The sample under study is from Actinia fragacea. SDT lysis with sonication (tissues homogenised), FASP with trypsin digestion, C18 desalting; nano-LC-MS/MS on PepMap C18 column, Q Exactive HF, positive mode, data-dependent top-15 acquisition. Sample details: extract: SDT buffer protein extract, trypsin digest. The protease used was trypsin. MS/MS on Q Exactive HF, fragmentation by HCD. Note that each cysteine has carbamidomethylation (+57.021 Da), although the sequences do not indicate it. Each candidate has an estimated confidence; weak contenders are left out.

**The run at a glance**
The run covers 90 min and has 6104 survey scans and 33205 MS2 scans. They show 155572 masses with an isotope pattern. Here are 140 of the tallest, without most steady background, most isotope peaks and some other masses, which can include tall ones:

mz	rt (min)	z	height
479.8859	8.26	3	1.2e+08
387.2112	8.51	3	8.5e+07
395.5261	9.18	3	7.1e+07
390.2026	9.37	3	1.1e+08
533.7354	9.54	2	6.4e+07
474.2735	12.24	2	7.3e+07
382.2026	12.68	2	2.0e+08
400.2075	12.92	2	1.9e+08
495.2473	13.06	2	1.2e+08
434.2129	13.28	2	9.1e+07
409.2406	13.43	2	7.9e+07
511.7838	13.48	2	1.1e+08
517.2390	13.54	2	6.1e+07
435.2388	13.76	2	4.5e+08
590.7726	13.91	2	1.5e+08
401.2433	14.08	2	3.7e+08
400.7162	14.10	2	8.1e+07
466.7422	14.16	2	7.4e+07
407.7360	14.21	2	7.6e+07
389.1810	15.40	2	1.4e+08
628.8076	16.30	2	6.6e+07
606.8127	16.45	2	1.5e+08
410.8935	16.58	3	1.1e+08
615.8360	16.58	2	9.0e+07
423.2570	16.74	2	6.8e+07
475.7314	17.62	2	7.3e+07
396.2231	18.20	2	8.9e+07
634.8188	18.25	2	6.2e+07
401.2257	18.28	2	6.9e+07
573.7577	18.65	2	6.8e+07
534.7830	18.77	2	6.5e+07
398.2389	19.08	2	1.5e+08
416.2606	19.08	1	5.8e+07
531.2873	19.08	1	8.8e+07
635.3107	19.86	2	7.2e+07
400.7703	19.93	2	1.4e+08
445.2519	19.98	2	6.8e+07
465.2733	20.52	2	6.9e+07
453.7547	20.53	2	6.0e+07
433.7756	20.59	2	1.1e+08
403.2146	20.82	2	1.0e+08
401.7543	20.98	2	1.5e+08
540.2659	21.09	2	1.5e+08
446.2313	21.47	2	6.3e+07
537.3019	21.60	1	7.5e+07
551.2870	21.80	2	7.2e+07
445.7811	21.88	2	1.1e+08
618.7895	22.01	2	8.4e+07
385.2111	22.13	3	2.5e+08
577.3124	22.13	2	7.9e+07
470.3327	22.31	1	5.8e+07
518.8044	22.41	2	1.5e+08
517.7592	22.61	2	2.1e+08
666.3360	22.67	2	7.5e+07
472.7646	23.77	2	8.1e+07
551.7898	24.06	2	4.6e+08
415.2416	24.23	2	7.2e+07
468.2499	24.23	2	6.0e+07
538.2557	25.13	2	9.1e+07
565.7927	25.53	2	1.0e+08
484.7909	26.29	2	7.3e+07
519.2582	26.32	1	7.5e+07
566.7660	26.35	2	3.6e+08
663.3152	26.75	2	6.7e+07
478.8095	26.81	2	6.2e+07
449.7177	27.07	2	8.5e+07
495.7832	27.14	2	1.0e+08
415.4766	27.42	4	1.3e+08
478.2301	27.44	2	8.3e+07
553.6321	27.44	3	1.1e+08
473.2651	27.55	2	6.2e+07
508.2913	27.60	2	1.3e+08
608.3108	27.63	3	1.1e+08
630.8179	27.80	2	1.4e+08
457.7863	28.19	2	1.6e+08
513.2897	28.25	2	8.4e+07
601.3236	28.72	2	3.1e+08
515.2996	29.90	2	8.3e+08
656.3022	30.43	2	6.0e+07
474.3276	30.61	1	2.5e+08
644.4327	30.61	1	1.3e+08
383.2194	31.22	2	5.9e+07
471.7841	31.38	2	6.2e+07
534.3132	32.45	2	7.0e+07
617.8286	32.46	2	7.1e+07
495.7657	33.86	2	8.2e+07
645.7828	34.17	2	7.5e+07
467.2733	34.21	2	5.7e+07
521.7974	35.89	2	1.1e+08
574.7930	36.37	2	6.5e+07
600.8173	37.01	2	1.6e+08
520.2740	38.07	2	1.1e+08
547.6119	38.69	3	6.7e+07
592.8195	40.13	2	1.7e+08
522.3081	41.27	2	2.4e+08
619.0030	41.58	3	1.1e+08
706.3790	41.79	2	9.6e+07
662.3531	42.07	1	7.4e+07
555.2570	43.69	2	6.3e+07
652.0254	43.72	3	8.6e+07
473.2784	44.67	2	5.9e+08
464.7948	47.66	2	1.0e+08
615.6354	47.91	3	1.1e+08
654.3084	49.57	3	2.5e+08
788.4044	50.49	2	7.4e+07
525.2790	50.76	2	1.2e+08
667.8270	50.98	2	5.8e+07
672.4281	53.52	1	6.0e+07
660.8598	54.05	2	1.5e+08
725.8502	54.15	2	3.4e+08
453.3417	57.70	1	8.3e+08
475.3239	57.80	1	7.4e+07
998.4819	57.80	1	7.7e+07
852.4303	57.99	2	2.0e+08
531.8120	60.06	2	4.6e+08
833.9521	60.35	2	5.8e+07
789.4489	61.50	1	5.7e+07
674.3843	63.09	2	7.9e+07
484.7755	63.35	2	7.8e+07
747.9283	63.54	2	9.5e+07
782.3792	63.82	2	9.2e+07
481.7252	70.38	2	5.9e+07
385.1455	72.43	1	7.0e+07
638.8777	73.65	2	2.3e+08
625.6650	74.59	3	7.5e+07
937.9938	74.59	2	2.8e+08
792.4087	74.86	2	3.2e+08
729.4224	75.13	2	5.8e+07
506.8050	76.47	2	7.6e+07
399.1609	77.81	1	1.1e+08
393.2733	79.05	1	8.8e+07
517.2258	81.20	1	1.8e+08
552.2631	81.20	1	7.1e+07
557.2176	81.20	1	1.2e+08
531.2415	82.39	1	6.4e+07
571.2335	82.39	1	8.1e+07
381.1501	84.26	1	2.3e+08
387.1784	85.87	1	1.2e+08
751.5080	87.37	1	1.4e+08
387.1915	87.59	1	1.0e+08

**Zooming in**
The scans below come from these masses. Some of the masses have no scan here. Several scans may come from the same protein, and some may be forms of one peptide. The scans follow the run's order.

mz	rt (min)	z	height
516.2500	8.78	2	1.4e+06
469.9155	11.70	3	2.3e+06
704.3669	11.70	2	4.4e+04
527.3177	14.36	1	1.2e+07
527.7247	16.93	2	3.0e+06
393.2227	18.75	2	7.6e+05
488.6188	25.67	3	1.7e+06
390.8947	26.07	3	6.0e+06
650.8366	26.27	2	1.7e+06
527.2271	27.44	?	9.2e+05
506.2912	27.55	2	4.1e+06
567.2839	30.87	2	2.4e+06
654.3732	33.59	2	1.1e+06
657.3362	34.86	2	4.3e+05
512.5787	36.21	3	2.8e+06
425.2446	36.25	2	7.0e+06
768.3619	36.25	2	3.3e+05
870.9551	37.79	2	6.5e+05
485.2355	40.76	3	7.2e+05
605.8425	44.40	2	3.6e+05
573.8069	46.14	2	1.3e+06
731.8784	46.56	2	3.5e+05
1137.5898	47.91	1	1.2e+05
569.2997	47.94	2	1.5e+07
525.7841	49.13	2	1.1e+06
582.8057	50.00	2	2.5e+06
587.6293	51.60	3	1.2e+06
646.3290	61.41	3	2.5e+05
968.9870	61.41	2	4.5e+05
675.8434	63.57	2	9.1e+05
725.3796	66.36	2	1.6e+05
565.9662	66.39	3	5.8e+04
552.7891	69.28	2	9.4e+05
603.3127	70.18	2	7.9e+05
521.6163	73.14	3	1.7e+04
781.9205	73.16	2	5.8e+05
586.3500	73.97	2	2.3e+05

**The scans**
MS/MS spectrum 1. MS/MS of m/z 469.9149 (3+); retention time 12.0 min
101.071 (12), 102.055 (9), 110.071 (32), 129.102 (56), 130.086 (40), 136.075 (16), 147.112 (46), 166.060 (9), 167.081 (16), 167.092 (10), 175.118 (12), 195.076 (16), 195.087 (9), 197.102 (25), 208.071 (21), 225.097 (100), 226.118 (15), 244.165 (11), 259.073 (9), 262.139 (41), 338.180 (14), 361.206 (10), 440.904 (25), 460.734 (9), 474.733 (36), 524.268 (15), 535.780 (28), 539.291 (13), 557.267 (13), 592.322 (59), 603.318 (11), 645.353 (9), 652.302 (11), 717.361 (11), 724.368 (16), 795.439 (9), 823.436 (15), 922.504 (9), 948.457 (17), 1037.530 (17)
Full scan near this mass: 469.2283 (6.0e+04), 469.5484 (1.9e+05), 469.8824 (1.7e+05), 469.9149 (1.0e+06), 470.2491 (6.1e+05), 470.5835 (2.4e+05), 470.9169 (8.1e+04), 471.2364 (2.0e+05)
Interpreted peaks: {"y1": 147.11, "y2": 262.14, "y3": 361.21, "y6": 645.35, "y10++": 535.78, "y11++": 592.32, "y12+++": 440.90, "b2": 225.10, "b3": 338.18, "b9": 948.46, "b9++": 474.73, "b10++": 524.27, "y1-H2O": 129.10, "y1-NH3": 130.09, "a2": 197.10, "Imm-Q": 101.07, "Imm-H": 110.07}
Hits:
#1 SHLGRPDGQVVDK (99%)
Source protein: Phosphoglycerate kinase (LOC116299999, A0A6P8IBD6, Actinia tenebrosa)

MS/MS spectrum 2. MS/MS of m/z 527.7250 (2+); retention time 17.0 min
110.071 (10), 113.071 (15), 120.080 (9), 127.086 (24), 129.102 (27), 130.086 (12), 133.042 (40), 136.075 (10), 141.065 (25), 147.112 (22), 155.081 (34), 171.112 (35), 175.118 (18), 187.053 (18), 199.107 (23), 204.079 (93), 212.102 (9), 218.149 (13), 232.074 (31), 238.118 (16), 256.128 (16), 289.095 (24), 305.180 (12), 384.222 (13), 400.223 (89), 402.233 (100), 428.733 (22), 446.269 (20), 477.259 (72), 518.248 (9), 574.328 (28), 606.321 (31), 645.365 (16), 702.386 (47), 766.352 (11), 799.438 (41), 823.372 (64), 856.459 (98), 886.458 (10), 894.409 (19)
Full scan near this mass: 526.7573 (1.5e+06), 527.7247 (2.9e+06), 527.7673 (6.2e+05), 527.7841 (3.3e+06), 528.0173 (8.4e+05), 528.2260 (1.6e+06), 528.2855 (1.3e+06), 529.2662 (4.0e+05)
Interpreted peaks: {"y1": 147.11, "y2": 218.15, "y3": 305.18, "y4": 402.23, "y6": 606.32, "y7": 766.35, "y8": 823.37, "y9": 894.41, "b2": 232.07, "b3": 289.10, "y1-H2O": 129.10, "y1-NH3": 130.09, "y4-H2O": 384.22, "a1": 133.04, "a2": 204.08, "PSA-H2O internal": 238.12, "PSA internal": 256.13, "Imm-F": 120.08}
Hits:
#1 CAGCGFPSAK (99%)
Source protein: Ribosomal protein L37 (LOC116297128, A0A6P8I926, Actinia tenebrosa)

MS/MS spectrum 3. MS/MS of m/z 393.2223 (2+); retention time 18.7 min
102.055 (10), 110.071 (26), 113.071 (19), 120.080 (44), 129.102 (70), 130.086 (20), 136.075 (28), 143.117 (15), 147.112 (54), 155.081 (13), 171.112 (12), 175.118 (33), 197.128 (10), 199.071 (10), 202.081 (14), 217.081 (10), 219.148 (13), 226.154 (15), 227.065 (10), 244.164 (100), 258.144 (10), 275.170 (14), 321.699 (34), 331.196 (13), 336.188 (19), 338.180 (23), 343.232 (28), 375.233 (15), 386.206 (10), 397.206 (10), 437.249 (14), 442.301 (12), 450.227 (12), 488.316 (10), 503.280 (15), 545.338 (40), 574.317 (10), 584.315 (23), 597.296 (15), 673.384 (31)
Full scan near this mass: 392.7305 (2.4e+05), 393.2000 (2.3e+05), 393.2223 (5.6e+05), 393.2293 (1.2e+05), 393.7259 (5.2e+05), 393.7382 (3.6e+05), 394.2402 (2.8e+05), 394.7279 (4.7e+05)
Interpreted peaks: {"y1": 147.11, "y2": 244.16, "y3": 343.23, "y4": 442.30, "y1-H2O": 129.10, "y1-NH3": 130.09, "y2-H2O": 226.15, "b2-H2O": 227.07, "a1": 102.06, "a2": 217.08}
Hits:
#1 EDVVVPK (98%)
Source protein: Medium-chain specific acyl-CoA dehydrogenase, mitochondrial (LOC116293802, A0A6P8HX40, Actinia tenebrosa)

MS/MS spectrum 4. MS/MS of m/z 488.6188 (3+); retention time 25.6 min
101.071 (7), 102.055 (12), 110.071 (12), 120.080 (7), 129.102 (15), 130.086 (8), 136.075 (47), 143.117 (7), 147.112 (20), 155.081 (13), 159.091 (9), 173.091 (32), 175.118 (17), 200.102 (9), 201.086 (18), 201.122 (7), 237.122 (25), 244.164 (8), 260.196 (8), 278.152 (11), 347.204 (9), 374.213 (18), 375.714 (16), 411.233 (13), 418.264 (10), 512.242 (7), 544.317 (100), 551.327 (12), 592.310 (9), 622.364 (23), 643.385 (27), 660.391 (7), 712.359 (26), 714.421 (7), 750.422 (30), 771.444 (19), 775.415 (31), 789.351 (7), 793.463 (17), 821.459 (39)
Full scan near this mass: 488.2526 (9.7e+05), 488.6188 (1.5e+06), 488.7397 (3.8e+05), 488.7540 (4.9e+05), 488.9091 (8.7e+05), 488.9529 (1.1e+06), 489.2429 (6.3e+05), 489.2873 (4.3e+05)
Interpreted peaks: {"y1": 175.12, "y3": 374.21, "y5": 544.32, "y6": 643.39, "y7": 714.42, "y8": 771.44, "b5": 551.33, "b6": 622.36, "b7++": 347.20, "b8": 750.42, "b8++": 375.71, "b9": 821.46, "b9++": 411.23, "a9": 793.46, "AQ internal": 200.10, "Imm-Q": 101.07}
Hits:
#1 TRPPVAAGAVGLAQR (99%)
Source protein: Medium-chain specific acyl-CoA dehydrogenase, mitochondrial (LOC116293802, A0A6P8HX40, Actinia tenebrosa)

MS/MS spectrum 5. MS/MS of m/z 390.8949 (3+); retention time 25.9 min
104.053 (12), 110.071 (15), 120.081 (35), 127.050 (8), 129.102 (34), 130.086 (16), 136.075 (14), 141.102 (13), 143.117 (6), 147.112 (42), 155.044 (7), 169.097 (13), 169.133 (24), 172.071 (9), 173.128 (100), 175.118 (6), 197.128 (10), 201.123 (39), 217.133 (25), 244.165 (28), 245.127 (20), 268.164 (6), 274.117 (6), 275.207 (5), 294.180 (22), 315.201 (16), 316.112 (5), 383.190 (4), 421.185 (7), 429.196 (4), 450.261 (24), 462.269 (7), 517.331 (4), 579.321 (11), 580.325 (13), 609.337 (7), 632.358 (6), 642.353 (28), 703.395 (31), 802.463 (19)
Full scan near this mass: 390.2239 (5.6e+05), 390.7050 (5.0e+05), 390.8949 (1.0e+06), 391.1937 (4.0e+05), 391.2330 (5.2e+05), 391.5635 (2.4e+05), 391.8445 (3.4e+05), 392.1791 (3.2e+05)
Interpreted peaks: {"y1": 147.11, "y2": 275.21, "y4": 517.33, "y5": 632.36, "y6": 703.40, "y7": 802.46, "y8++": 450.26, "b2": 201.12, "y1-H2O": 129.10, "y1-NH3": 130.09, "a2": 173.13, "a3": 244.17, "AP-CO internal": 141.10, "AP internal": 169.10, "PV-CO internal": 169.13, "PV internal": 197.13, "APV internal": 268.16, "ADE internal": 316.11, "PVAD internal": 383.19, "ADEL internal": 429.20}
Hits:
#1 SLAPVADELKK (99%)
Source protein: Phosphoglycerate kinase (LOC116299999, A0A6P8IBD6, Actinia tenebrosa)

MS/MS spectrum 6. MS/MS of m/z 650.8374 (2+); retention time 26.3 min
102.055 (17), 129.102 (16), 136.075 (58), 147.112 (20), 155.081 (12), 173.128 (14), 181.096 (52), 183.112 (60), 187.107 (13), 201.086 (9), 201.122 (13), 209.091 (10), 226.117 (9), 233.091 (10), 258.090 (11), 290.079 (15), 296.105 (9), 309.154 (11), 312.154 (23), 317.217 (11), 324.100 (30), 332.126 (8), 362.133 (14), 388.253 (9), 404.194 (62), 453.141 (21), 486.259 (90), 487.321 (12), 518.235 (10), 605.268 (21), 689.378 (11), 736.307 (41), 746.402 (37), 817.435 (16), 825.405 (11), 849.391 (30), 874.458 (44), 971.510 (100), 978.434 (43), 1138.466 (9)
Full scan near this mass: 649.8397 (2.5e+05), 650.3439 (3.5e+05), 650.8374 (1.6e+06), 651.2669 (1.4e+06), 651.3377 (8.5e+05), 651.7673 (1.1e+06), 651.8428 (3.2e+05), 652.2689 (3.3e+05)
Interpreted peaks: {"y1": 147.11, "y3": 317.22, "y4": 388.25, "y5": 487.32, "y7": 689.38, "y8": 746.40, "y9": 817.44, "y10": 874.46, "y11": 971.51, "y11++": 486.26, "b2": 201.12, "y1-H2O": 129.10, "b2-H2O": 183.11, "b3-H2O": 312.15, "a2": 173.13, "PG internal": 155.08, "PGA internal": 226.12, "Imm-E": 102.06}
Hits:
#1 VTEPGAGSDVAGIK (99%)
Source protein: Medium-chain specific acyl-CoA dehydrogenase, mitochondrial (LOC116293802, A0A6P8HX40, Actinia tenebrosa)

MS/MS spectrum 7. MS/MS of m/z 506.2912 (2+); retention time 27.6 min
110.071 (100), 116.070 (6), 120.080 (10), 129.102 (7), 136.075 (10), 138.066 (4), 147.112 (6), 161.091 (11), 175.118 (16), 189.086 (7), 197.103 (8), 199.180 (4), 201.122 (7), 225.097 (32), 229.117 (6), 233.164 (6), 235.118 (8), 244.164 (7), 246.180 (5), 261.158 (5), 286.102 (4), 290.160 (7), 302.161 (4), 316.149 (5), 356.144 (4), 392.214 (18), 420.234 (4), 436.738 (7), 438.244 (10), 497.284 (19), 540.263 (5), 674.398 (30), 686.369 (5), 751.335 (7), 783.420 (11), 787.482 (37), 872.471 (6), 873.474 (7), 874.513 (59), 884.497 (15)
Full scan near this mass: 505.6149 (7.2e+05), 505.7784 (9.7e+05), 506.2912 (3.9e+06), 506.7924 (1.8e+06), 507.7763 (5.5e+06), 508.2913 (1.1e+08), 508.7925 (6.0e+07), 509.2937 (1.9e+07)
Interpreted peaks: {"y1": 175.12, "y6": 674.40, "y7": 787.48, "y8": 874.51, "b2": 225.10, "a2": 197.10, "parent-H2O++": 497.28, "SI internal": 201.12, "Imm-H": 110.07}
Hits:
#1 HSIGMVVIR (99%)
Source protein: Small nuclear ribonucleoprotein G (LOC116308979, A0A6P8J6H9, Actinia tenebrosa)

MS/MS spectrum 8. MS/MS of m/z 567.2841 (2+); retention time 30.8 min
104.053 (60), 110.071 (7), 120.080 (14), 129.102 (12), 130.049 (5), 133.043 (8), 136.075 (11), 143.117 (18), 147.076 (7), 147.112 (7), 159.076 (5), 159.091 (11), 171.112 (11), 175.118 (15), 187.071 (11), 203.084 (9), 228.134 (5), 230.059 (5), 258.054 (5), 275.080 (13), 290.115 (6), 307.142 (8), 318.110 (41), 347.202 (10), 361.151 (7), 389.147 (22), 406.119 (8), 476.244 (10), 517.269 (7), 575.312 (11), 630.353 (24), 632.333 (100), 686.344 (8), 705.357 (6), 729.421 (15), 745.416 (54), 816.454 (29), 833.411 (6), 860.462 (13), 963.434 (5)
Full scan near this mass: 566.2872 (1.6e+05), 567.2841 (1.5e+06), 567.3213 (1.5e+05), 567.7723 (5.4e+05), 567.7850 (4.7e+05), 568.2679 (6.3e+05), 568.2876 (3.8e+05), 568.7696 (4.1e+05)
Interpreted peaks: {"y1": 175.12, "y3": 347.20, "y4": 476.24, "y5": 575.31, "y6": 632.33, "y7": 745.42, "y8": 816.45, "b2": 187.07, "b3": 318.11, "b4": 389.15, "a2": 159.08, "a3": 290.12, "a4": 361.15, "IG-CO internal": 143.12, "IG internal": 171.11, "MA internal": 203.08, "Imm-M": 104.05}
Hits:
#1 ADMAIGVETAR (99%)
Source protein: Medium-chain specific acyl-CoA dehydrogenase, mitochondrial (LOC116293802, A0A6P8HX40, Actinia tenebrosa)

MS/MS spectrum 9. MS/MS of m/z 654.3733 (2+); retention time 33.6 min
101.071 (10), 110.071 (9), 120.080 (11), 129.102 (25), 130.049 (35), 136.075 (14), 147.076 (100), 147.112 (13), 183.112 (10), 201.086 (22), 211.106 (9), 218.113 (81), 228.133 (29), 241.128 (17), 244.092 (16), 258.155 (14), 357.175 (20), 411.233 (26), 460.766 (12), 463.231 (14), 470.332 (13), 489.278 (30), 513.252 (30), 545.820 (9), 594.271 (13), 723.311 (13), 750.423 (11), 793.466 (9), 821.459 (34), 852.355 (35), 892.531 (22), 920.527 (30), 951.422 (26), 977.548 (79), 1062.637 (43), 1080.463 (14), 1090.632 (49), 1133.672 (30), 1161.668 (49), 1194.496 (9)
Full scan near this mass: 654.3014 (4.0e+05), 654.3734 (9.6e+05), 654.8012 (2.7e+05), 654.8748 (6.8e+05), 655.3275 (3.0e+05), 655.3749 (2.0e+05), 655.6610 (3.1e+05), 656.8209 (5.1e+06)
Against scan 4, this peptide measures about 156.10 Da lighter. Recurring here: scan 4's b8, b9 and b9++. Moved by the same mass: scan 4's y3 to 218.11 (y2 here).
Interpreted peaks: {"y1": 147.08, "y2": 218.11, "b2": 258.16, "b8": 750.42, "b9": 821.46, "b9++": 411.23, "b10": 920.53, "b10++": 460.77, "b11": 977.55, "b11++": 489.28, "b12": 1090.63, "b12++": 545.82, "b13": 1161.67, "y1-NH3": 130.05, "y2-NH3": 201.09, "b2-NH3": 241.13, "a9": 793.47, "a10": 892.53, "a12": 1062.64, "a13": 1133.67, "GAV internal": 228.13, "Imm-Q": 101.07}
Hits:
#1 TRPPVAAGAVGLAQ (99%)
Source protein: Medium-chain specific acyl-CoA dehydrogenase, mitochondrial (LOC116293802, A0A6P8HX40, Actinia tenebrosa)

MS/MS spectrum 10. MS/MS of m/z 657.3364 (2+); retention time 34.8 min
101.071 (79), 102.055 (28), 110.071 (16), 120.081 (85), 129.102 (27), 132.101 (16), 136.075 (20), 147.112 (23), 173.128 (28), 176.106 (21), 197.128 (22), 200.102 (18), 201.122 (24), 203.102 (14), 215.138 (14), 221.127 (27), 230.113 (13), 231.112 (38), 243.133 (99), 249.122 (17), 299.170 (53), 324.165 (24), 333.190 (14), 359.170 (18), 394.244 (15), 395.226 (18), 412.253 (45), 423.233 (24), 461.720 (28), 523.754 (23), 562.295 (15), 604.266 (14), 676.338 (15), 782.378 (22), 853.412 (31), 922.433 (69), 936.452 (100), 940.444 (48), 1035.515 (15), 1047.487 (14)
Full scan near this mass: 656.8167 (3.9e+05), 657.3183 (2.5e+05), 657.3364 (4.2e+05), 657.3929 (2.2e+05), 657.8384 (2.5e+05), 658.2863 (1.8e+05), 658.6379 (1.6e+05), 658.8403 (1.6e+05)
Interpreted peaks: {"y1": 132.10, "b3": 324.17, "b4": 423.23, "b9": 782.38, "b10": 853.41, "b11": 940.44, "y2-H2O": 243.13, "b11-H2O": 922.43, "b11-H2O++": 461.72, "b12-H2O": 1035.52, "Imm-E": 102.06, "Imm-H": 110.07}
Hits:
#1 VSHVSTGGGASLEL (90%)
Source protein: Phosphoglycerate kinase (LOC116299999, A0A6P8IBD6, Actinia tenebrosa)

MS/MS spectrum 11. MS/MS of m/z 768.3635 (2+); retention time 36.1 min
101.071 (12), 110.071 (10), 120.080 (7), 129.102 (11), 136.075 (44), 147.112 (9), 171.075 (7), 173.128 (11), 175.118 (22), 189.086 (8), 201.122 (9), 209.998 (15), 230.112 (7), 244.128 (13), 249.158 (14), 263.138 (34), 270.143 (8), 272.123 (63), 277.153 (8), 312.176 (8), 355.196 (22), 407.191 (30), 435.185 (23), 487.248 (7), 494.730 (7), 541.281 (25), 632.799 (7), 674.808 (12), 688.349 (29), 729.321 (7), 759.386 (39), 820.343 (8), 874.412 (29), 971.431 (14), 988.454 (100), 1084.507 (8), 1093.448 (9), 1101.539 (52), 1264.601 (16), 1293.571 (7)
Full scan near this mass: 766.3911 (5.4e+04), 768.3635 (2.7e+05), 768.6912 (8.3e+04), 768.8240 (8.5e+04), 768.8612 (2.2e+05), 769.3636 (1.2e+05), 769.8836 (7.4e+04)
Interpreted peaks: {"y1": 175.12, "y2": 312.18, "y5": 541.28, "y6": 688.35, "y7": 759.39, "y8": 874.41, "y9": 988.45, "y9++": 494.73, "y10": 1101.54, "y11": 1264.60, "y11++": 632.80, "b3": 272.12, "b4": 435.19, "y9-NH3": 971.43, "y10-NH3": 1084.51, "a3": 244.13, "a4": 407.19, "GTA internal": 230.11, "YI-CO internal": 249.16, "VY internal": 263.14, "YI internal": 277.15, "Imm-H": 110.07, "Imm-F": 120.08, "Imm-Y": 136.08}
Hits:
#1 GDVYINDAFGTAHR (99%)
Source protein: Phosphoglycerate kinase (LOC116299999, A0A6P8IBD6, Actinia tenebrosa)

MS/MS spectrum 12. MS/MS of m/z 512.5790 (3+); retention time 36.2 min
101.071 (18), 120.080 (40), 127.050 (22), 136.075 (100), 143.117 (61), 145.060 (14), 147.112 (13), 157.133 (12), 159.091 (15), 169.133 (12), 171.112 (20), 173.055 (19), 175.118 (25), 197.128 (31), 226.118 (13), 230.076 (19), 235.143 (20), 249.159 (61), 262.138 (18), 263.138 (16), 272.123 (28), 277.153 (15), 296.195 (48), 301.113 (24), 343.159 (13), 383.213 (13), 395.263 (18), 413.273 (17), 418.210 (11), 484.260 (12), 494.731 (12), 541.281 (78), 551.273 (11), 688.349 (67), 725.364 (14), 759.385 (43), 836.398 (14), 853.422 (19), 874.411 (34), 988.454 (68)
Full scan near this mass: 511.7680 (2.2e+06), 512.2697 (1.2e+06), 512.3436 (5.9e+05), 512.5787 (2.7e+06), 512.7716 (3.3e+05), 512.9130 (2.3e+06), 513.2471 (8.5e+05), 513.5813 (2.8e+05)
Same neutral mass as scan 11, in a different charge state and at about the same time. The peaks in common include scan 11's b3, y1, y5, y6, y7, y8, y9 and y9++.
Interpreted peaks: {"y1": 175.12, "y3": 383.21, "y4": 484.26, "y5": 541.28, "y6": 688.35, "y7": 759.39, "y8": 874.41, "y9": 988.45, "y9++": 494.73, "y10++": 551.27, "b2": 173.06, "b3": 272.12, "y5-H2O++": 262.14, "a2": 145.06, "ND internal": 230.08, "VY-CO internal": 235.14, "YI-CO internal": 249.16, "VY internal": 263.14, "YI internal": 277.15, "NDA internal": 301.11, "IND internal": 343.16, "Imm-F": 120.08, "Imm-Y": 136.08}
Hits:
#1 GDVYINDAFGTAHR (99%)
Source protein: Phosphoglycerate kinase (LOC116299999, A0A6P8IBD6, Actinia tenebrosa)

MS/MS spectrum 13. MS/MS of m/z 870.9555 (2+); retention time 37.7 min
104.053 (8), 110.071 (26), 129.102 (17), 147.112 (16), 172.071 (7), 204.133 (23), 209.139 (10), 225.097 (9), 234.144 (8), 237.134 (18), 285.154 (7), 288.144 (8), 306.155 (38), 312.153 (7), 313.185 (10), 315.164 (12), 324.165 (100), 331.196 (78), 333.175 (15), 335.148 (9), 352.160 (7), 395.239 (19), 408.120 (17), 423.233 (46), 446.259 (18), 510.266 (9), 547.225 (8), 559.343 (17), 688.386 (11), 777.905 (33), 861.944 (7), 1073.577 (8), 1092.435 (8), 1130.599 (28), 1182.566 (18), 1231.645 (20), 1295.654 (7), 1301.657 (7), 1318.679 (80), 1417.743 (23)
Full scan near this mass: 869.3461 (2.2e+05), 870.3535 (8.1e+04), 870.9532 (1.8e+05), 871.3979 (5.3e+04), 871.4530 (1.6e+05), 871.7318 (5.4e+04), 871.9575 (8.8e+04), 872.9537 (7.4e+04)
Compared with scan 10, this peptide measures about 427.24 Da heavier. The peaks in common include scan 10's b3 and b4. Shifted by that mass: that scan's y1 to 559.34 (y5 here).
Interpreted peaks: {"y1": 147.11, "y2": 204.13, "y3": 333.18, "y4": 446.26, "y5": 559.34, "y6": 688.39, "y11": 1073.58, "y12": 1130.60, "y13": 1231.65, "y14": 1318.68, "y15": 1417.74, "y16++": 777.91, "b3": 324.17, "b4": 423.23, "b5": 510.27, "b13": 1182.57, "b14": 1295.65, "y1-H2O": 129.10, "y3-H2O": 315.16, "y14-NH3": 1301.66, "b3-H2O": 306.16, "a4": 395.24, "parent-H2O++": 861.94, "GGG internal": 172.07, "HV-CO internal": 209.14, "SH internal": 225.10, "HV internal": 237.13, "Imm-H": 110.07}
Hits:
#1 VSHVSTGGGASLELLEGK (99%)
Source protein: Phosphoglycerate kinase (LOC116299999, A0A6P8IBD6, Actinia tenebrosa)

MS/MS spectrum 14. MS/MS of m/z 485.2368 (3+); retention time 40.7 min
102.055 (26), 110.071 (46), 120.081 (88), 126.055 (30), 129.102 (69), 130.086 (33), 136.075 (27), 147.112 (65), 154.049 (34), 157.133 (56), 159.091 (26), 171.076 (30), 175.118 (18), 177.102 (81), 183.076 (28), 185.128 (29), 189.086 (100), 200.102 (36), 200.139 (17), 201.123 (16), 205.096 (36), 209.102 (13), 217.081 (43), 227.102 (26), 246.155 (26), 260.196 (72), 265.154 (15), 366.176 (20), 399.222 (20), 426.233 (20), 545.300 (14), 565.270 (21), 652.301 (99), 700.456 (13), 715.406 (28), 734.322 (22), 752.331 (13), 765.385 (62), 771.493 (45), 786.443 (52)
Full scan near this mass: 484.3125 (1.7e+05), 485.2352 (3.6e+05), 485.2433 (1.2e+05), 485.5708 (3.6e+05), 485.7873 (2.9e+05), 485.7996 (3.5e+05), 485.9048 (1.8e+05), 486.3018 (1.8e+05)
Interpreted peaks: {"y1": 147.11, "y2": 260.20, "y7++": 426.23, "b2": 217.08, "y1-H2O": 129.10, "y1-NH3": 130.09, "a2": 189.09, "HLD internal": 366.18, "Imm-E": 102.06, "Imm-H": 110.07, "Imm-W": 159.09}
Hits:
#1 SEEWAHLDPEIK (70%)
Source protein: Transcription factor A, mitochondrial-like (LOC116297037, A0A6P8I7K1, Actinia tenebrosa), if the peptide is right

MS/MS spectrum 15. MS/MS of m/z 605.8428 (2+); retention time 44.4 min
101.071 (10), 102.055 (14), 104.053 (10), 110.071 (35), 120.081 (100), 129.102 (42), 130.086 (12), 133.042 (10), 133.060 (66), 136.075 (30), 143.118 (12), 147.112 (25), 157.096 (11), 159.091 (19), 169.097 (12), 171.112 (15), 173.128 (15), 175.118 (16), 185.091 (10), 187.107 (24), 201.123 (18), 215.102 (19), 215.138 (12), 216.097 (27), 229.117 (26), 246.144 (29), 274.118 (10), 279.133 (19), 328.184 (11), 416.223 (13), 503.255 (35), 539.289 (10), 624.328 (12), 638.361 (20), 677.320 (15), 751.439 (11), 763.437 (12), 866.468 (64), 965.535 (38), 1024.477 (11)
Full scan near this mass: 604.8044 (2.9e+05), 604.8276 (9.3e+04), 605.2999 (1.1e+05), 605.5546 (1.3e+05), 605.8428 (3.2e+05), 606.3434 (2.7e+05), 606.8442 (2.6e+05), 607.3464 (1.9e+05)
Interpreted peaks: {"y1": 133.06, "y2": 246.14, "b5": 539.29, "b6": 638.36, "b7": 751.44, "b8": 866.47, "b9": 965.54, "y2-NH3": 229.12, "y3-NH3": 328.18, "PQAVLD internal": 624.33, "Imm-Q": 101.07}
Hits:
#1 KNPQAVLDVLN (99%)
Source protein: non-specific serine/threonine protein kinase (LOC116290823, A0A6P8HDN0, Actinia tenebrosa)

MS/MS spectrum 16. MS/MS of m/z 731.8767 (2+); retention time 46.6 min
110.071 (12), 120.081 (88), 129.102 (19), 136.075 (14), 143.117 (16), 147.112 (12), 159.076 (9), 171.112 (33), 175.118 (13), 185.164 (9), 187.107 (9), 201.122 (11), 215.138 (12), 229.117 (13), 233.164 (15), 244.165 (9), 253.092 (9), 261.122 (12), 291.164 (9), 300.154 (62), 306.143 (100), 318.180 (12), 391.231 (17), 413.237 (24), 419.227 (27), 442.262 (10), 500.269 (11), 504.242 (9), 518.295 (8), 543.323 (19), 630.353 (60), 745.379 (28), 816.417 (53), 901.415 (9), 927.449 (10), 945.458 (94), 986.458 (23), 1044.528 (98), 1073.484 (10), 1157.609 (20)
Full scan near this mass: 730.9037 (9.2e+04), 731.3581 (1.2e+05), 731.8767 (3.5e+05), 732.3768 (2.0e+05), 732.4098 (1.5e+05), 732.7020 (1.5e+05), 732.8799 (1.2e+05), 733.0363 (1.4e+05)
Interpreted peaks: {"y1": 175.12, "y5": 543.32, "y6": 630.35, "y7": 745.38, "y8": 816.42, "y9": 945.46, "y10": 1044.53, "y11": 1157.61, "b2": 159.08, "b3": 306.14, "b4": 419.23, "b5": 518.30, "y9-H2O": 927.45, "a4": 391.23, "GI-CO internal": 143.12, "GI internal": 171.11, "VE-CO internal": 201.12, "IT internal": 215.14, "VE internal": 229.12, "VEA internal": 300.15, "GFI internal": 318.18, "IVEA internal": 413.24, "Imm-F": 120.08}
Hits:
#1 TGFIVEADSPGITR (99%)
Source protein: Medium-chain specific acyl-CoA dehydrogenase, mitochondrial (LOC116293802, A0A6P8HX40, Actinia tenebrosa)

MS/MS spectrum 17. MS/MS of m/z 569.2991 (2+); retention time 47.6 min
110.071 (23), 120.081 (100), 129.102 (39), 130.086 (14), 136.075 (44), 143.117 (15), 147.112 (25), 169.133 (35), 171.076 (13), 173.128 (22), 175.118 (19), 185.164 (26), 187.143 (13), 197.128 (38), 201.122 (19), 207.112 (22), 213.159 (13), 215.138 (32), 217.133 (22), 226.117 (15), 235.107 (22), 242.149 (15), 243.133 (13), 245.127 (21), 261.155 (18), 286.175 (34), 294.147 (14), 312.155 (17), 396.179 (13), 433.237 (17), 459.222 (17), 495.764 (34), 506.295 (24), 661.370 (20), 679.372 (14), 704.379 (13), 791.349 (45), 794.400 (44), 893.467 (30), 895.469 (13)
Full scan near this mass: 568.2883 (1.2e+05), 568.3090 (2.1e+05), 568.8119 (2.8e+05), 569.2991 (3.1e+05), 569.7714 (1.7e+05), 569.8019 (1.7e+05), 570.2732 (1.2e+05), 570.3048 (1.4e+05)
Interpreted peaks: {"y1": 147.11, "y2": 261.16, "y4": 433.24, "y6": 679.37, "y7": 794.40, "y8": 893.47, "y9++": 495.76, "b2": 245.13, "b4": 459.22, "y1-H2O": 129.10, "y1-NH3": 130.09, "y6-H2O": 661.37, "a2": 217.13, "PVD internal": 312.16, "Imm-F": 120.08}
Hits:
#1 FPVDFVTANK (99%)
Source protein: Phosphoglycerate kinase (LOC116299999, A0A6P8IBD6, Actinia tenebrosa)

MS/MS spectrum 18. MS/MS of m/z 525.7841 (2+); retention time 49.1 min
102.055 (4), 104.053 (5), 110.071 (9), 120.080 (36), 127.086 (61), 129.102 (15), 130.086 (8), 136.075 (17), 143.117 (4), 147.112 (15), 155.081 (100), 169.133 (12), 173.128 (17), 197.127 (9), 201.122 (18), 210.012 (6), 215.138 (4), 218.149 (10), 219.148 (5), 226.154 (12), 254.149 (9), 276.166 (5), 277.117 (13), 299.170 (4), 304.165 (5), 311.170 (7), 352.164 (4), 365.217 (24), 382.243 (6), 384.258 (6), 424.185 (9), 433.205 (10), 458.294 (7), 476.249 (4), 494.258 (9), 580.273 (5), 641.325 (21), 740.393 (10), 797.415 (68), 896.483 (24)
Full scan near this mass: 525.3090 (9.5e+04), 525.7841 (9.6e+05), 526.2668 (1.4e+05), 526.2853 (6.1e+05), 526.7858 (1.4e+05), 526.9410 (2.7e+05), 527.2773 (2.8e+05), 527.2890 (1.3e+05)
Interpreted peaks: {"y1": 147.11, "y2": 218.15, "y3": 365.22, "y4": 494.26, "y5": 641.33, "y6": 740.39, "y7": 797.42, "y8": 896.48, "b2": 155.08, "b3": 254.15, "b4": 311.17, "y1-H2O": 129.10, "y1-NH3": 130.09, "y2-NH3": 201.12, "y4-H2O": 476.25, "a2": 127.09, "a3": 226.15, "PV-CO internal": 169.13, "PV internal": 197.13, "FE internal": 277.12, "GVF internal": 304.17, "FEF internal": 424.19, "GVFE internal": 433.21, "Imm-E": 102.06, "Imm-F": 120.08}
Hits:
#1 GPVGVFEFAK (99%)
Source protein: Phosphoglycerate kinase (LOC116299999, A0A6P8IBD6, Actinia tenebrosa)

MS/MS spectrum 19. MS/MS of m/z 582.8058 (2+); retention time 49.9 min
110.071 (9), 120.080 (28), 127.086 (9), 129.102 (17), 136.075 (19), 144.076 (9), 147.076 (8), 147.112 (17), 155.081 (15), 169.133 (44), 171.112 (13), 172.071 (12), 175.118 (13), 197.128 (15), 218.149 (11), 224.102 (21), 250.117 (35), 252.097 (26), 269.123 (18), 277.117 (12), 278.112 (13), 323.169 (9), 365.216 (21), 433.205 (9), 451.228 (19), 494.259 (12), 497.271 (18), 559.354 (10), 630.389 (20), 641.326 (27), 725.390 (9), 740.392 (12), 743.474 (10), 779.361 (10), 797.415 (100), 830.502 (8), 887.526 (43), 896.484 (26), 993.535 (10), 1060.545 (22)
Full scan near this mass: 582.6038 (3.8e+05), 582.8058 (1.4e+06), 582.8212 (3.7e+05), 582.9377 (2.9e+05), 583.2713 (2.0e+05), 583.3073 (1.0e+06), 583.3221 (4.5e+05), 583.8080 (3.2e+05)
Relative to scan 18, the neutral mass is about 114.04 Da heavier. The peaks in common include scan 18's y1, y2, y3, y4, y5, y6, y7 and y8. Moved by the same mass: that scan's b2 to 269.12 (b3 here).
Interpreted peaks: {"y1": 147.11, "y2": 218.15, "y3": 365.22, "y4": 494.26, "y5": 641.33, "y6": 740.39, "y7": 797.42, "y8": 896.48, "y9": 993.54, "y9++": 497.27, "b2": 172.07, "b3": 269.12, "y1-H2O": 129.10, "b3-NH3": 252.10, "a2": 144.08, "GP-CO internal": 127.09, "GP internal": 155.08, "PV-CO internal": 169.13, "PV internal": 197.13, "FE internal": 277.12, "GVFE internal": 433.21, "Imm-F": 120.08}
Hits:
#1 NGPVGVFEFAK (99%)
Source protein: Phosphoglycerate kinase (LOC116299999, A0A6P8IBD6, Actinia tenebrosa)

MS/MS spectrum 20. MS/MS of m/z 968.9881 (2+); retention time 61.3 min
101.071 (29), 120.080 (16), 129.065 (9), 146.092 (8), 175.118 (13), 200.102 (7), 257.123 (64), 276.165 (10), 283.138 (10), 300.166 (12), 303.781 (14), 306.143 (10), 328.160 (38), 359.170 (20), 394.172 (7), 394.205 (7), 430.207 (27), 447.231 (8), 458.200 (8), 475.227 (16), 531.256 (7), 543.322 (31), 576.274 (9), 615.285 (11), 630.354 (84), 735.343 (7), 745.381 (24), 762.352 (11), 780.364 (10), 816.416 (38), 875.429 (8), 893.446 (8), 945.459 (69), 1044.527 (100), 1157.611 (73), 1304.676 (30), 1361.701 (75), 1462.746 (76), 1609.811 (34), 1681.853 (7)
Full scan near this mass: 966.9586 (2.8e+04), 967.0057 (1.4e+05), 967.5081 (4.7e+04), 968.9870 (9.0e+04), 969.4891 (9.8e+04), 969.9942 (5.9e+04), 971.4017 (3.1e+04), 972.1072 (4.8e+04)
Against scan 16, this peptide measures about 474.22 Da heavier. The peaks in common include that scan's y1, y5, y6, y7, y8, y9, y10 and y11. Moved by the same mass: that scan's b3 to 780.36 (b8 here), b4 to 893.45 (b9 here).
Interpreted peaks: {"y1": 175.12, "y2": 276.17, "y5": 543.32, "y6": 630.35, "y7": 745.38, "y8": 816.42, "y9": 945.46, "y10": 1044.53, "y11": 1157.61, "y12": 1304.68, "y13": 1361.70, "y14": 1462.75, "y15": 1609.81, "b2": 129.07, "b3": 257.12, "b4": 328.16, "b5": 475.23, "b6": 576.27, "b8": 780.36, "b9": 893.45, "b5-NH3": 458.20, "b7-H2O": 615.29, "b8-H2O": 762.35, "b9-H2O": 875.43, "a2": 101.07, "a4": 300.17, "a5": 447.23, "QA internal": 200.10, "FTG internal": 306.14, "Imm-F": 120.08}
Hits:
#1 AGQAFTGFIVEADSPGITR (99%)
Source protein: Medium-chain specific acyl-CoA dehydrogenase, mitochondrial (LOC116293802, A0A6P8HX40, Actinia tenebrosa)

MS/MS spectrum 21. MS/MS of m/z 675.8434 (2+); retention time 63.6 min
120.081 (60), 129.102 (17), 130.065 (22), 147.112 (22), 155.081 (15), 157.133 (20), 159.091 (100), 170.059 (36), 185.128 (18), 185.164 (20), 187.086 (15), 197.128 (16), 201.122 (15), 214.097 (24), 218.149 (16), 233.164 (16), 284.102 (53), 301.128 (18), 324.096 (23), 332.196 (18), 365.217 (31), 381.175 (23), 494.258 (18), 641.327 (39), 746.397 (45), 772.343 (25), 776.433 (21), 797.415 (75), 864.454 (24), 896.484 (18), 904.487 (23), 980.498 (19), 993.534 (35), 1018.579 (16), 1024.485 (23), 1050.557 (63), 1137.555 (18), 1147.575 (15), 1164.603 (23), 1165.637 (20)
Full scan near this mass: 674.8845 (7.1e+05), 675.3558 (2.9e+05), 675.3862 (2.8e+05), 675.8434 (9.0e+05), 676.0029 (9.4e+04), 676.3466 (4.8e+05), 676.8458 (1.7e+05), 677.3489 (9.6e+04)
Against scan 19, the neutral mass is about 186.08 Da heavier. Shared peaks include scan 19's y1, y2, y3, y4, y5, y7, y8 and y9.
Interpreted peaks: {"y1": 147.11, "y2": 218.15, "y3": 365.22, "y4": 494.26, "y5": 641.33, "y7": 797.42, "y8": 896.48, "y9": 993.53, "y10": 1050.56, "y11": 1164.60, "b2": 301.13, "y1-H2O": 129.10, "y2-NH3": 201.12, "y11-NH3": 1147.58, "b2-NH3": 284.10, "GP internal": 155.08, "PV internal": 197.13, "Imm-F": 120.08, "Imm-W": 159.09}
Hits:
#1 WNGPVGVFEFAK (99%)
Source protein: Phosphoglycerate kinase (LOC116299999, A0A6P8IBD6, Actinia tenebrosa)

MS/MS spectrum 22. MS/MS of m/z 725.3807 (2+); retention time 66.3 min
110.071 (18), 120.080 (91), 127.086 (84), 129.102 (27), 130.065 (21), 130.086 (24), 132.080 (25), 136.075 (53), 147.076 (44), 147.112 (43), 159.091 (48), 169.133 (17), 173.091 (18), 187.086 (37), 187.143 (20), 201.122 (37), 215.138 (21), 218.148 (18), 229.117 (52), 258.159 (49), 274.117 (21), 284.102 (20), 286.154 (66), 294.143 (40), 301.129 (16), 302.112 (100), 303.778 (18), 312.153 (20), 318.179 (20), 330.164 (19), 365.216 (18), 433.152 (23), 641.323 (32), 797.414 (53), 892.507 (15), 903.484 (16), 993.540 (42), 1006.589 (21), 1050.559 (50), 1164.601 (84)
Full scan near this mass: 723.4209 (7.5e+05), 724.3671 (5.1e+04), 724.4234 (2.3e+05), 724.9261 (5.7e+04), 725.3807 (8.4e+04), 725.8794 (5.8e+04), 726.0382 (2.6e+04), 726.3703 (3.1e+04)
Against scan 21, this peptide measures about 99.07 Da heavier. Shared peaks include scan 21's y1, y2, y3, y5, y7, y9, y10 and y11.
Interpreted peaks: {"y1": 147.11, "y2": 218.15, "y3": 365.22, "y5": 641.32, "y7": 797.41, "y9": 993.54, "y10": 1050.56, "y11": 1164.60, "b2": 286.15, "y1-H2O": 129.10, "y1-NH3": 130.09, "y2-NH3": 201.12, "a2": 258.16, "WN internal": 301.13, "Imm-F": 120.08, "Imm-W": 159.09}
Hits:
#1 VWNGPVGVFEFAK (99%)
Source protein: Phosphoglycerate kinase (LOC116299999, A0A6P8IBD6, Actinia tenebrosa)

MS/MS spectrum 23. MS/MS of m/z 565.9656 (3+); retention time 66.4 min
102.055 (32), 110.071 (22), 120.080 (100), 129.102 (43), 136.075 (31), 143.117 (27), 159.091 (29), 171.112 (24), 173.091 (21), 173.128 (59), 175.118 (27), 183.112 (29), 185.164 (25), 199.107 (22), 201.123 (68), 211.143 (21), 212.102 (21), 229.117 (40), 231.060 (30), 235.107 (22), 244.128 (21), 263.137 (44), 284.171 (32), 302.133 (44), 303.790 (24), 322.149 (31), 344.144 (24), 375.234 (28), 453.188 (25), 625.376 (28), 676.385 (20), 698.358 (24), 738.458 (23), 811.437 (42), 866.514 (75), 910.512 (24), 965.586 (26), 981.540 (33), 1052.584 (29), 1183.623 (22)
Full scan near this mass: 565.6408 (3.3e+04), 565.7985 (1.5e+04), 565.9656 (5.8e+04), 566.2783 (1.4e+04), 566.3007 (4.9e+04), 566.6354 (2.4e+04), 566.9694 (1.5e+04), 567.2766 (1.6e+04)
Interpreted peaks: {"y2": 284.17, "y5": 698.36, "y6": 811.44, "y7": 910.51, "y8": 981.54, "y9": 1052.58, "y10": 1183.62, "b2": 201.12, "y1-H2O": 129.10, "b2-H2O": 183.11, "a2": 173.13, "Imm-H": 110.07, "Imm-W": 159.09}
Hits:
#1 VTNPTMAAVLDLWHK (99%)
Source protein: Dynein axonemal heavy chain 7 (LOC116288074, A0A6P8HD79, Actinia tenebrosa)

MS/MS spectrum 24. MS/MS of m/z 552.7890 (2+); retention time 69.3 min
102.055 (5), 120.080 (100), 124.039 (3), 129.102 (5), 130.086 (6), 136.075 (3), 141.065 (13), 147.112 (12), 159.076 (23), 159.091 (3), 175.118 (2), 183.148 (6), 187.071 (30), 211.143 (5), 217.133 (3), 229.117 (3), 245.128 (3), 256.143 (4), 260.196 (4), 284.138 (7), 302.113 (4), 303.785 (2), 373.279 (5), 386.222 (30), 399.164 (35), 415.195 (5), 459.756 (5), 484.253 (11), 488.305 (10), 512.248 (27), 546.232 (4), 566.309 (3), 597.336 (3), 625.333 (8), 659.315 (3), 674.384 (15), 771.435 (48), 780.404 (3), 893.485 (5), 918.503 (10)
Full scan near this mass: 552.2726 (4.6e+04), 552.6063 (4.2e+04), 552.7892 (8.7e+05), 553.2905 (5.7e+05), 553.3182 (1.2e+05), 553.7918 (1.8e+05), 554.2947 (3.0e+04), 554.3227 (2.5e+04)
Interpreted peaks: {"y1": 147.11, "y2": 260.20, "y3": 373.28, "y4": 488.31, "y5": 674.38, "y6": 771.44, "y6++": 386.22, "y7": 918.50, "y7++": 459.76, "b2": 187.07, "y1-H2O": 129.10, "y1-NH3": 130.09, "a2": 159.08, "FP-CO internal": 217.13, "DI internal": 229.12, "FP internal": 245.13, "PW-CO internal": 256.14, "PW internal": 284.14, "WD internal": 302.11, "PWD internal": 399.16, "WDI internal": 415.20, "PWDI internal": 512.25, "FPWD internal": 546.23, "PWDII internal": 625.33, "Imm-E": 102.06, "Imm-F": 120.08, "Imm-W": 159.09}
Hits:
#1 GEFPWDIIK (99%)
Source protein: Medium-chain specific acyl-CoA dehydrogenase, mitochondrial (LOC116293802, A0A6P8HX40, Actinia tenebrosa)

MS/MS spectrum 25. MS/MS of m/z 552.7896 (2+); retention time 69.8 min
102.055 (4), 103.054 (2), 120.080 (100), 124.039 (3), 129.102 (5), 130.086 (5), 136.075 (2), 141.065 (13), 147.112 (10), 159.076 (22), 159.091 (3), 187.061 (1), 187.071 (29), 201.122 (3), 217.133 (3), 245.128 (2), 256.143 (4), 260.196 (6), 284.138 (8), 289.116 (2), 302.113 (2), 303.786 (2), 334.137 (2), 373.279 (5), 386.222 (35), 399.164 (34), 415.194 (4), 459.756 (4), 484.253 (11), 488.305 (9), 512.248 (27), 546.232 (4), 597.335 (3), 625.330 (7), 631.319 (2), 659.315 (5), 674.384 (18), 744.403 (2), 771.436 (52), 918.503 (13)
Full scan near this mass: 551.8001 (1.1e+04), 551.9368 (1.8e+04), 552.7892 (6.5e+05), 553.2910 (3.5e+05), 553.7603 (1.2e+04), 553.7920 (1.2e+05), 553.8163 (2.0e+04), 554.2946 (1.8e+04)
The same precursor as scan 24. The peaks in common include scan 24's y2, y3, y4, y5, y6, y6++, y7 and y7++.
Interpreted peaks: {"y1": 147.11, "y2": 260.20, "y3": 373.28, "y4": 488.31, "y5": 674.38, "y6": 771.44, "y6++": 386.22, "y7": 918.50, "y7++": 459.76, "b2": 187.07, "b3": 334.14, "y1-H2O": 129.10, "y1-NH3": 130.09, "a2": 159.08, "FP-CO internal": 217.13, "FP internal": 245.13, "PW-CO internal": 256.14, "PW internal": 284.14, "WD internal": 302.11, "PWD internal": 399.16, "WDI internal": 415.19, "PWDI internal": 512.25, "FPWD internal": 546.23, "PWDII internal": 625.33, "Imm-E": 102.06, "Imm-F": 120.08, "Imm-W": 159.09}
Hits:
#1 GEFPWDIIK (99%)
Source protein: Medium-chain specific acyl-CoA dehydrogenase, mitochondrial (LOC116293802, A0A6P8HX40, Actinia tenebrosa)

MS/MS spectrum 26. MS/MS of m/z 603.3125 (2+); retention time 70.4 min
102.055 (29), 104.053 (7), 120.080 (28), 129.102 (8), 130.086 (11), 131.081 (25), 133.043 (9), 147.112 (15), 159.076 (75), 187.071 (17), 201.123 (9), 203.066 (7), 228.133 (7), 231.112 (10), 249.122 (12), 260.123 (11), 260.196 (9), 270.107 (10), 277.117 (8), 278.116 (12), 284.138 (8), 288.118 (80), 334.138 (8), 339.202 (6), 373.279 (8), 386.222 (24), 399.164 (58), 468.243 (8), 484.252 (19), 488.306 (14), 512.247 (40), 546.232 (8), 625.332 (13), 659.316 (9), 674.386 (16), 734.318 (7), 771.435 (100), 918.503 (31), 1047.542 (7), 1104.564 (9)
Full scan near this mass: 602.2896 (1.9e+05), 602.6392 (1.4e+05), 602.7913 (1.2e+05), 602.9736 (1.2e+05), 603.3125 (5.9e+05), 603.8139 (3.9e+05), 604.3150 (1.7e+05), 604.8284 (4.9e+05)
Against scan 25, the neutral mass is about 101.05 Da heavier. Shared peaks include that scan's y1, y2, y3, y4, y5, y6, y6++ and y7. Moved by the same mass: that scan's b2 to 288.12 (b3 here).
Interpreted peaks: {"y1": 147.11, "y2": 260.20, "y3": 373.28, "y4": 488.31, "y5": 674.39, "y6": 771.44, "y6++": 386.22, "y7": 918.50, "y8": 1047.54, "y9": 1104.56, "b2": 159.08, "b3": 288.12, "y1-H2O": 129.10, "y1-NH3": 130.09, "b3-H2O": 270.11, "a2": 131.08, "a3": 260.12, "GE internal": 187.07, "EF-CO internal": 249.12, "EF internal": 277.12, "PW internal": 284.14, "GEF internal": 334.14, "PWD internal": 399.16, "PWDI internal": 512.25, "FPWD internal": 546.23, "PWDII internal": 625.33, "Imm-E": 102.06, "Imm-F": 120.08}
Hits:
#1 TGEFPWDIIK (99%)
Source protein: Medium-chain specific acyl-CoA dehydrogenase, mitochondrial (LOC116293802, A0A6P8HX40, Actinia tenebrosa)

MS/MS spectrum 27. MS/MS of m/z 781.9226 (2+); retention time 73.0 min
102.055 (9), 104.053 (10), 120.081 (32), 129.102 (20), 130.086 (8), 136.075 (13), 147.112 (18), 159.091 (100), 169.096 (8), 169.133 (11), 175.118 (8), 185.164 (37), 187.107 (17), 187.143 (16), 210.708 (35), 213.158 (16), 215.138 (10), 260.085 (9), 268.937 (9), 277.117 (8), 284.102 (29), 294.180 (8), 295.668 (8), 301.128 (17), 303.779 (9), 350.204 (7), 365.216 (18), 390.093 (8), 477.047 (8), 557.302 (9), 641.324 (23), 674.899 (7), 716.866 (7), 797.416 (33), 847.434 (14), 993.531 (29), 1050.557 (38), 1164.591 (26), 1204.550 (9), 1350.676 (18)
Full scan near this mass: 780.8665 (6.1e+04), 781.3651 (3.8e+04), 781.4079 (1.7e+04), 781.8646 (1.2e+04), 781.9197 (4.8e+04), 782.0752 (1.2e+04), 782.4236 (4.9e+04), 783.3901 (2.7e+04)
Against scan 22, this peptide measures about 113.08 Da heavier. Recurring here: scan 22's y1, y3, y5, y7, y9, y10 and y11.
Interpreted peaks: {"y1": 147.11, "y3": 365.22, "y5": 641.32, "y7": 797.42, "y9": 993.53, "y10": 1050.56, "y11": 1164.59, "y12": 1350.68, "b2": 213.16, "y1-H2O": 129.10, "y1-NH3": 130.09, "y13-NH3++": 716.87, "a2": 185.16, "FE internal": 277.12, "WN internal": 301.13, "Imm-E": 102.06, "Imm-F": 120.08, "Imm-W": 159.09}
Hits:
#1 IVWNGPVGVFEFAK (98%)
Source protein: Phosphoglycerate kinase (LOC116299999, A0A6P8IBD6, Actinia tenebrosa)

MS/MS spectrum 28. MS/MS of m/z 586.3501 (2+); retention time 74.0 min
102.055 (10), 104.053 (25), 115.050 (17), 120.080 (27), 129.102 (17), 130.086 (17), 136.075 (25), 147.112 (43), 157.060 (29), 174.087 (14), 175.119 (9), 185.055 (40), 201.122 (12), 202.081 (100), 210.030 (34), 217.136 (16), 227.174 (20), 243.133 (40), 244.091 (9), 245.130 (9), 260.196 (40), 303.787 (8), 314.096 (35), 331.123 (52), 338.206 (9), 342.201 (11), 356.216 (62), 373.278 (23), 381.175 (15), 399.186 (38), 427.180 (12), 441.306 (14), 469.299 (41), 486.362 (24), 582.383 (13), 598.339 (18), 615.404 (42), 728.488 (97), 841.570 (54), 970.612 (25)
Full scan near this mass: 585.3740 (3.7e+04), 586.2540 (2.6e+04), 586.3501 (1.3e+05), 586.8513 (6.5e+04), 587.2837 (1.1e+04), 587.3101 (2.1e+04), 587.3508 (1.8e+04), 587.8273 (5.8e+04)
Interpreted peaks: {"y1": 147.11, "y2": 260.20, "y3": 373.28, "y4": 486.36, "y5": 615.40, "y6": 728.49, "y7": 841.57, "y8": 970.61, "b2": 202.08, "b3": 331.12, "y1-H2O": 129.10, "y1-NH3": 130.09, "b2-NH3": 185.06, "b3-NH3": 314.10, "b4-NH3": 427.18, "a2": 174.09, "LL internal": 227.17, "EL internal": 243.13, "NE internal": 244.09, "ELL-H2O internal": 338.21, "ELL internal": 356.22, "LLEL internal": 469.30, "Imm-E": 102.06}
Hits:
#1 SNELLELILK (99%)
Source protein: Dynein axonemal heavy chain 7 (LOC116288074, A0A6P8HD79, Actinia tenebrosa)

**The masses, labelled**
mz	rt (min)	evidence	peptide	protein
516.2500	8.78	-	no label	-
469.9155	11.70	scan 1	SHLGRPDGQVVDK	Phosphoglycerate kinase (A0A6P8IBD6)
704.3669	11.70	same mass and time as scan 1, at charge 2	SHLGRPDGQVVDK	Phosphoglycerate kinase (A0A6P8IBD6)
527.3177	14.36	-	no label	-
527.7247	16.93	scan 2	CAGCGFPSAK	Ribosomal protein L37 (A0A6P8I926)
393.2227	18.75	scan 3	EDVVVPK	Medium-chain specific acyl-CoA dehydrogenase, mitochondrial (A0A6P8HX40)
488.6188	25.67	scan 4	TRPPVAAGAVGLAQR	Medium-chain specific acyl-CoA dehydrogenase, mitochondrial (A0A6P8HX40)
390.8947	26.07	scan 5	SLAPVADELKK	Phosphoglycerate kinase (A0A6P8IBD6)
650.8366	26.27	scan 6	VTEPGAGSDVAGIK	Medium-chain specific acyl-CoA dehydrogenase, mitochondrial (A0A6P8HX40)
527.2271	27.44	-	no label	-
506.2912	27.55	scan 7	HSIGMVVIR	Small nuclear ribonucleoprotein G (A0A6P8J6H9)
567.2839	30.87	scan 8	ADMAIGVETAR	Medium-chain specific acyl-CoA dehydrogenase, mitochondrial (A0A6P8HX40)
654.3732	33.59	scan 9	TRPPVAAGAVGLAQ	Medium-chain specific acyl-CoA dehydrogenase, mitochondrial (A0A6P8HX40)
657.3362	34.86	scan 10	VSHVSTGGGASLEL	Phosphoglycerate kinase (A0A6P8IBD6)
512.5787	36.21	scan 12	GDVYINDAFGTAHR	Phosphoglycerate kinase (A0A6P8IBD6)
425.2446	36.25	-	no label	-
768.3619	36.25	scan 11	GDVYINDAFGTAHR	Phosphoglycerate kinase (A0A6P8IBD6)
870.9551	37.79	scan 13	VSHVSTGGGASLELLEGK	Phosphoglycerate kinase (A0A6P8IBD6)
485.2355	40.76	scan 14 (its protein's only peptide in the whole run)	SEEWAHLDPEIK (uncertain)	Transcription factor A, mitochondrial-like (A0A6P8I7K1), if the peptide is right (rests on one peptide)
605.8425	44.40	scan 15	KNPQAVLDVLN	non-specific serine/threonine protein kinase (A0A6P8HDN0)
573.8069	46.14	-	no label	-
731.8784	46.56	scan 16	TGFIVEADSPGITR	Medium-chain specific acyl-CoA dehydrogenase, mitochondrial (A0A6P8HX40)
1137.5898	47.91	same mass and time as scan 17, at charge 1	FPVDFVTANK	Phosphoglycerate kinase (A0A6P8IBD6)
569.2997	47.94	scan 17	FPVDFVTANK	Phosphoglycerate kinase (A0A6P8IBD6)
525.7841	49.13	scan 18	GPVGVFEFAK	Phosphoglycerate kinase (A0A6P8IBD6)
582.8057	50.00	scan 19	NGPVGVFEFAK	Phosphoglycerate kinase (A0A6P8IBD6)
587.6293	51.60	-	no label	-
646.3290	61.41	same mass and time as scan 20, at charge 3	AGQAFTGFIVEADSPGITR	Medium-chain specific acyl-CoA dehydrogenase, mitochondrial (A0A6P8HX40)
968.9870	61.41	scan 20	AGQAFTGFIVEADSPGITR	Medium-chain specific acyl-CoA dehydrogenase, mitochondrial (A0A6P8HX40)
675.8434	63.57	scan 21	WNGPVGVFEFAK	Phosphoglycerate kinase (A0A6P8IBD6)
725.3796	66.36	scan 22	VWNGPVGVFEFAK	Phosphoglycerate kinase (A0A6P8IBD6)
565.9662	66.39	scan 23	VTNPTMAAVLDLWHK	Dynein axonemal heavy chain 7 (A0A6P8HD79)
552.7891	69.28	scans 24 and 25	GEFPWDIIK	Medium-chain specific acyl-CoA dehydrogenase, mitochondrial (A0A6P8HX40)
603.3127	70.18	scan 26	TGEFPWDIIK	Medium-chain specific acyl-CoA dehydrogenase, mitochondrial (A0A6P8HX40)
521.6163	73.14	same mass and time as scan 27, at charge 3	IVWNGPVGVFEFAK	Phosphoglycerate kinase (A0A6P8IBD6)
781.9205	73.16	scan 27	IVWNGPVGVFEFAK	Phosphoglycerate kinase (A0A6P8IBD6)
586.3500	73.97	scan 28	SNELLELILK	Dynein axonemal heavy chain 7 (A0A6P8HD79)

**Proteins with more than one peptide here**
- Scans 1, 5, 10, 11, 12, 13, 17, 18, 19, 21, 22 and 27: 11 peptides of Phosphoglycerate kinase (LOC116299999, A0A6P8IBD6, Actinia tenebrosa). These scans cover residues 61-73, 75-85, 156-169, 280-289, 332-345 and 387-404 of its 418 residues.
- Scans 3, 4, 6, 8, 9, 16, 20, 24, 25 and 26: 9 peptides of Medium-chain specific acyl-CoA dehydrogenase, mitochondrial (LOC116293802, A0A6P8HX40, Actinia tenebrosa). These scans cover residues 81-90, 171-184, 224-242, 262-268, 289-303 and 333-343 of its 433 residues.
- Scans 23 and 28: 2 peptides of Dynein axonemal heavy chain 7 (LOC116288074, A0A6P8HD79, Actinia tenebrosa). These scans cover residues 262-276 and 1033-1042 of its 4009 residues.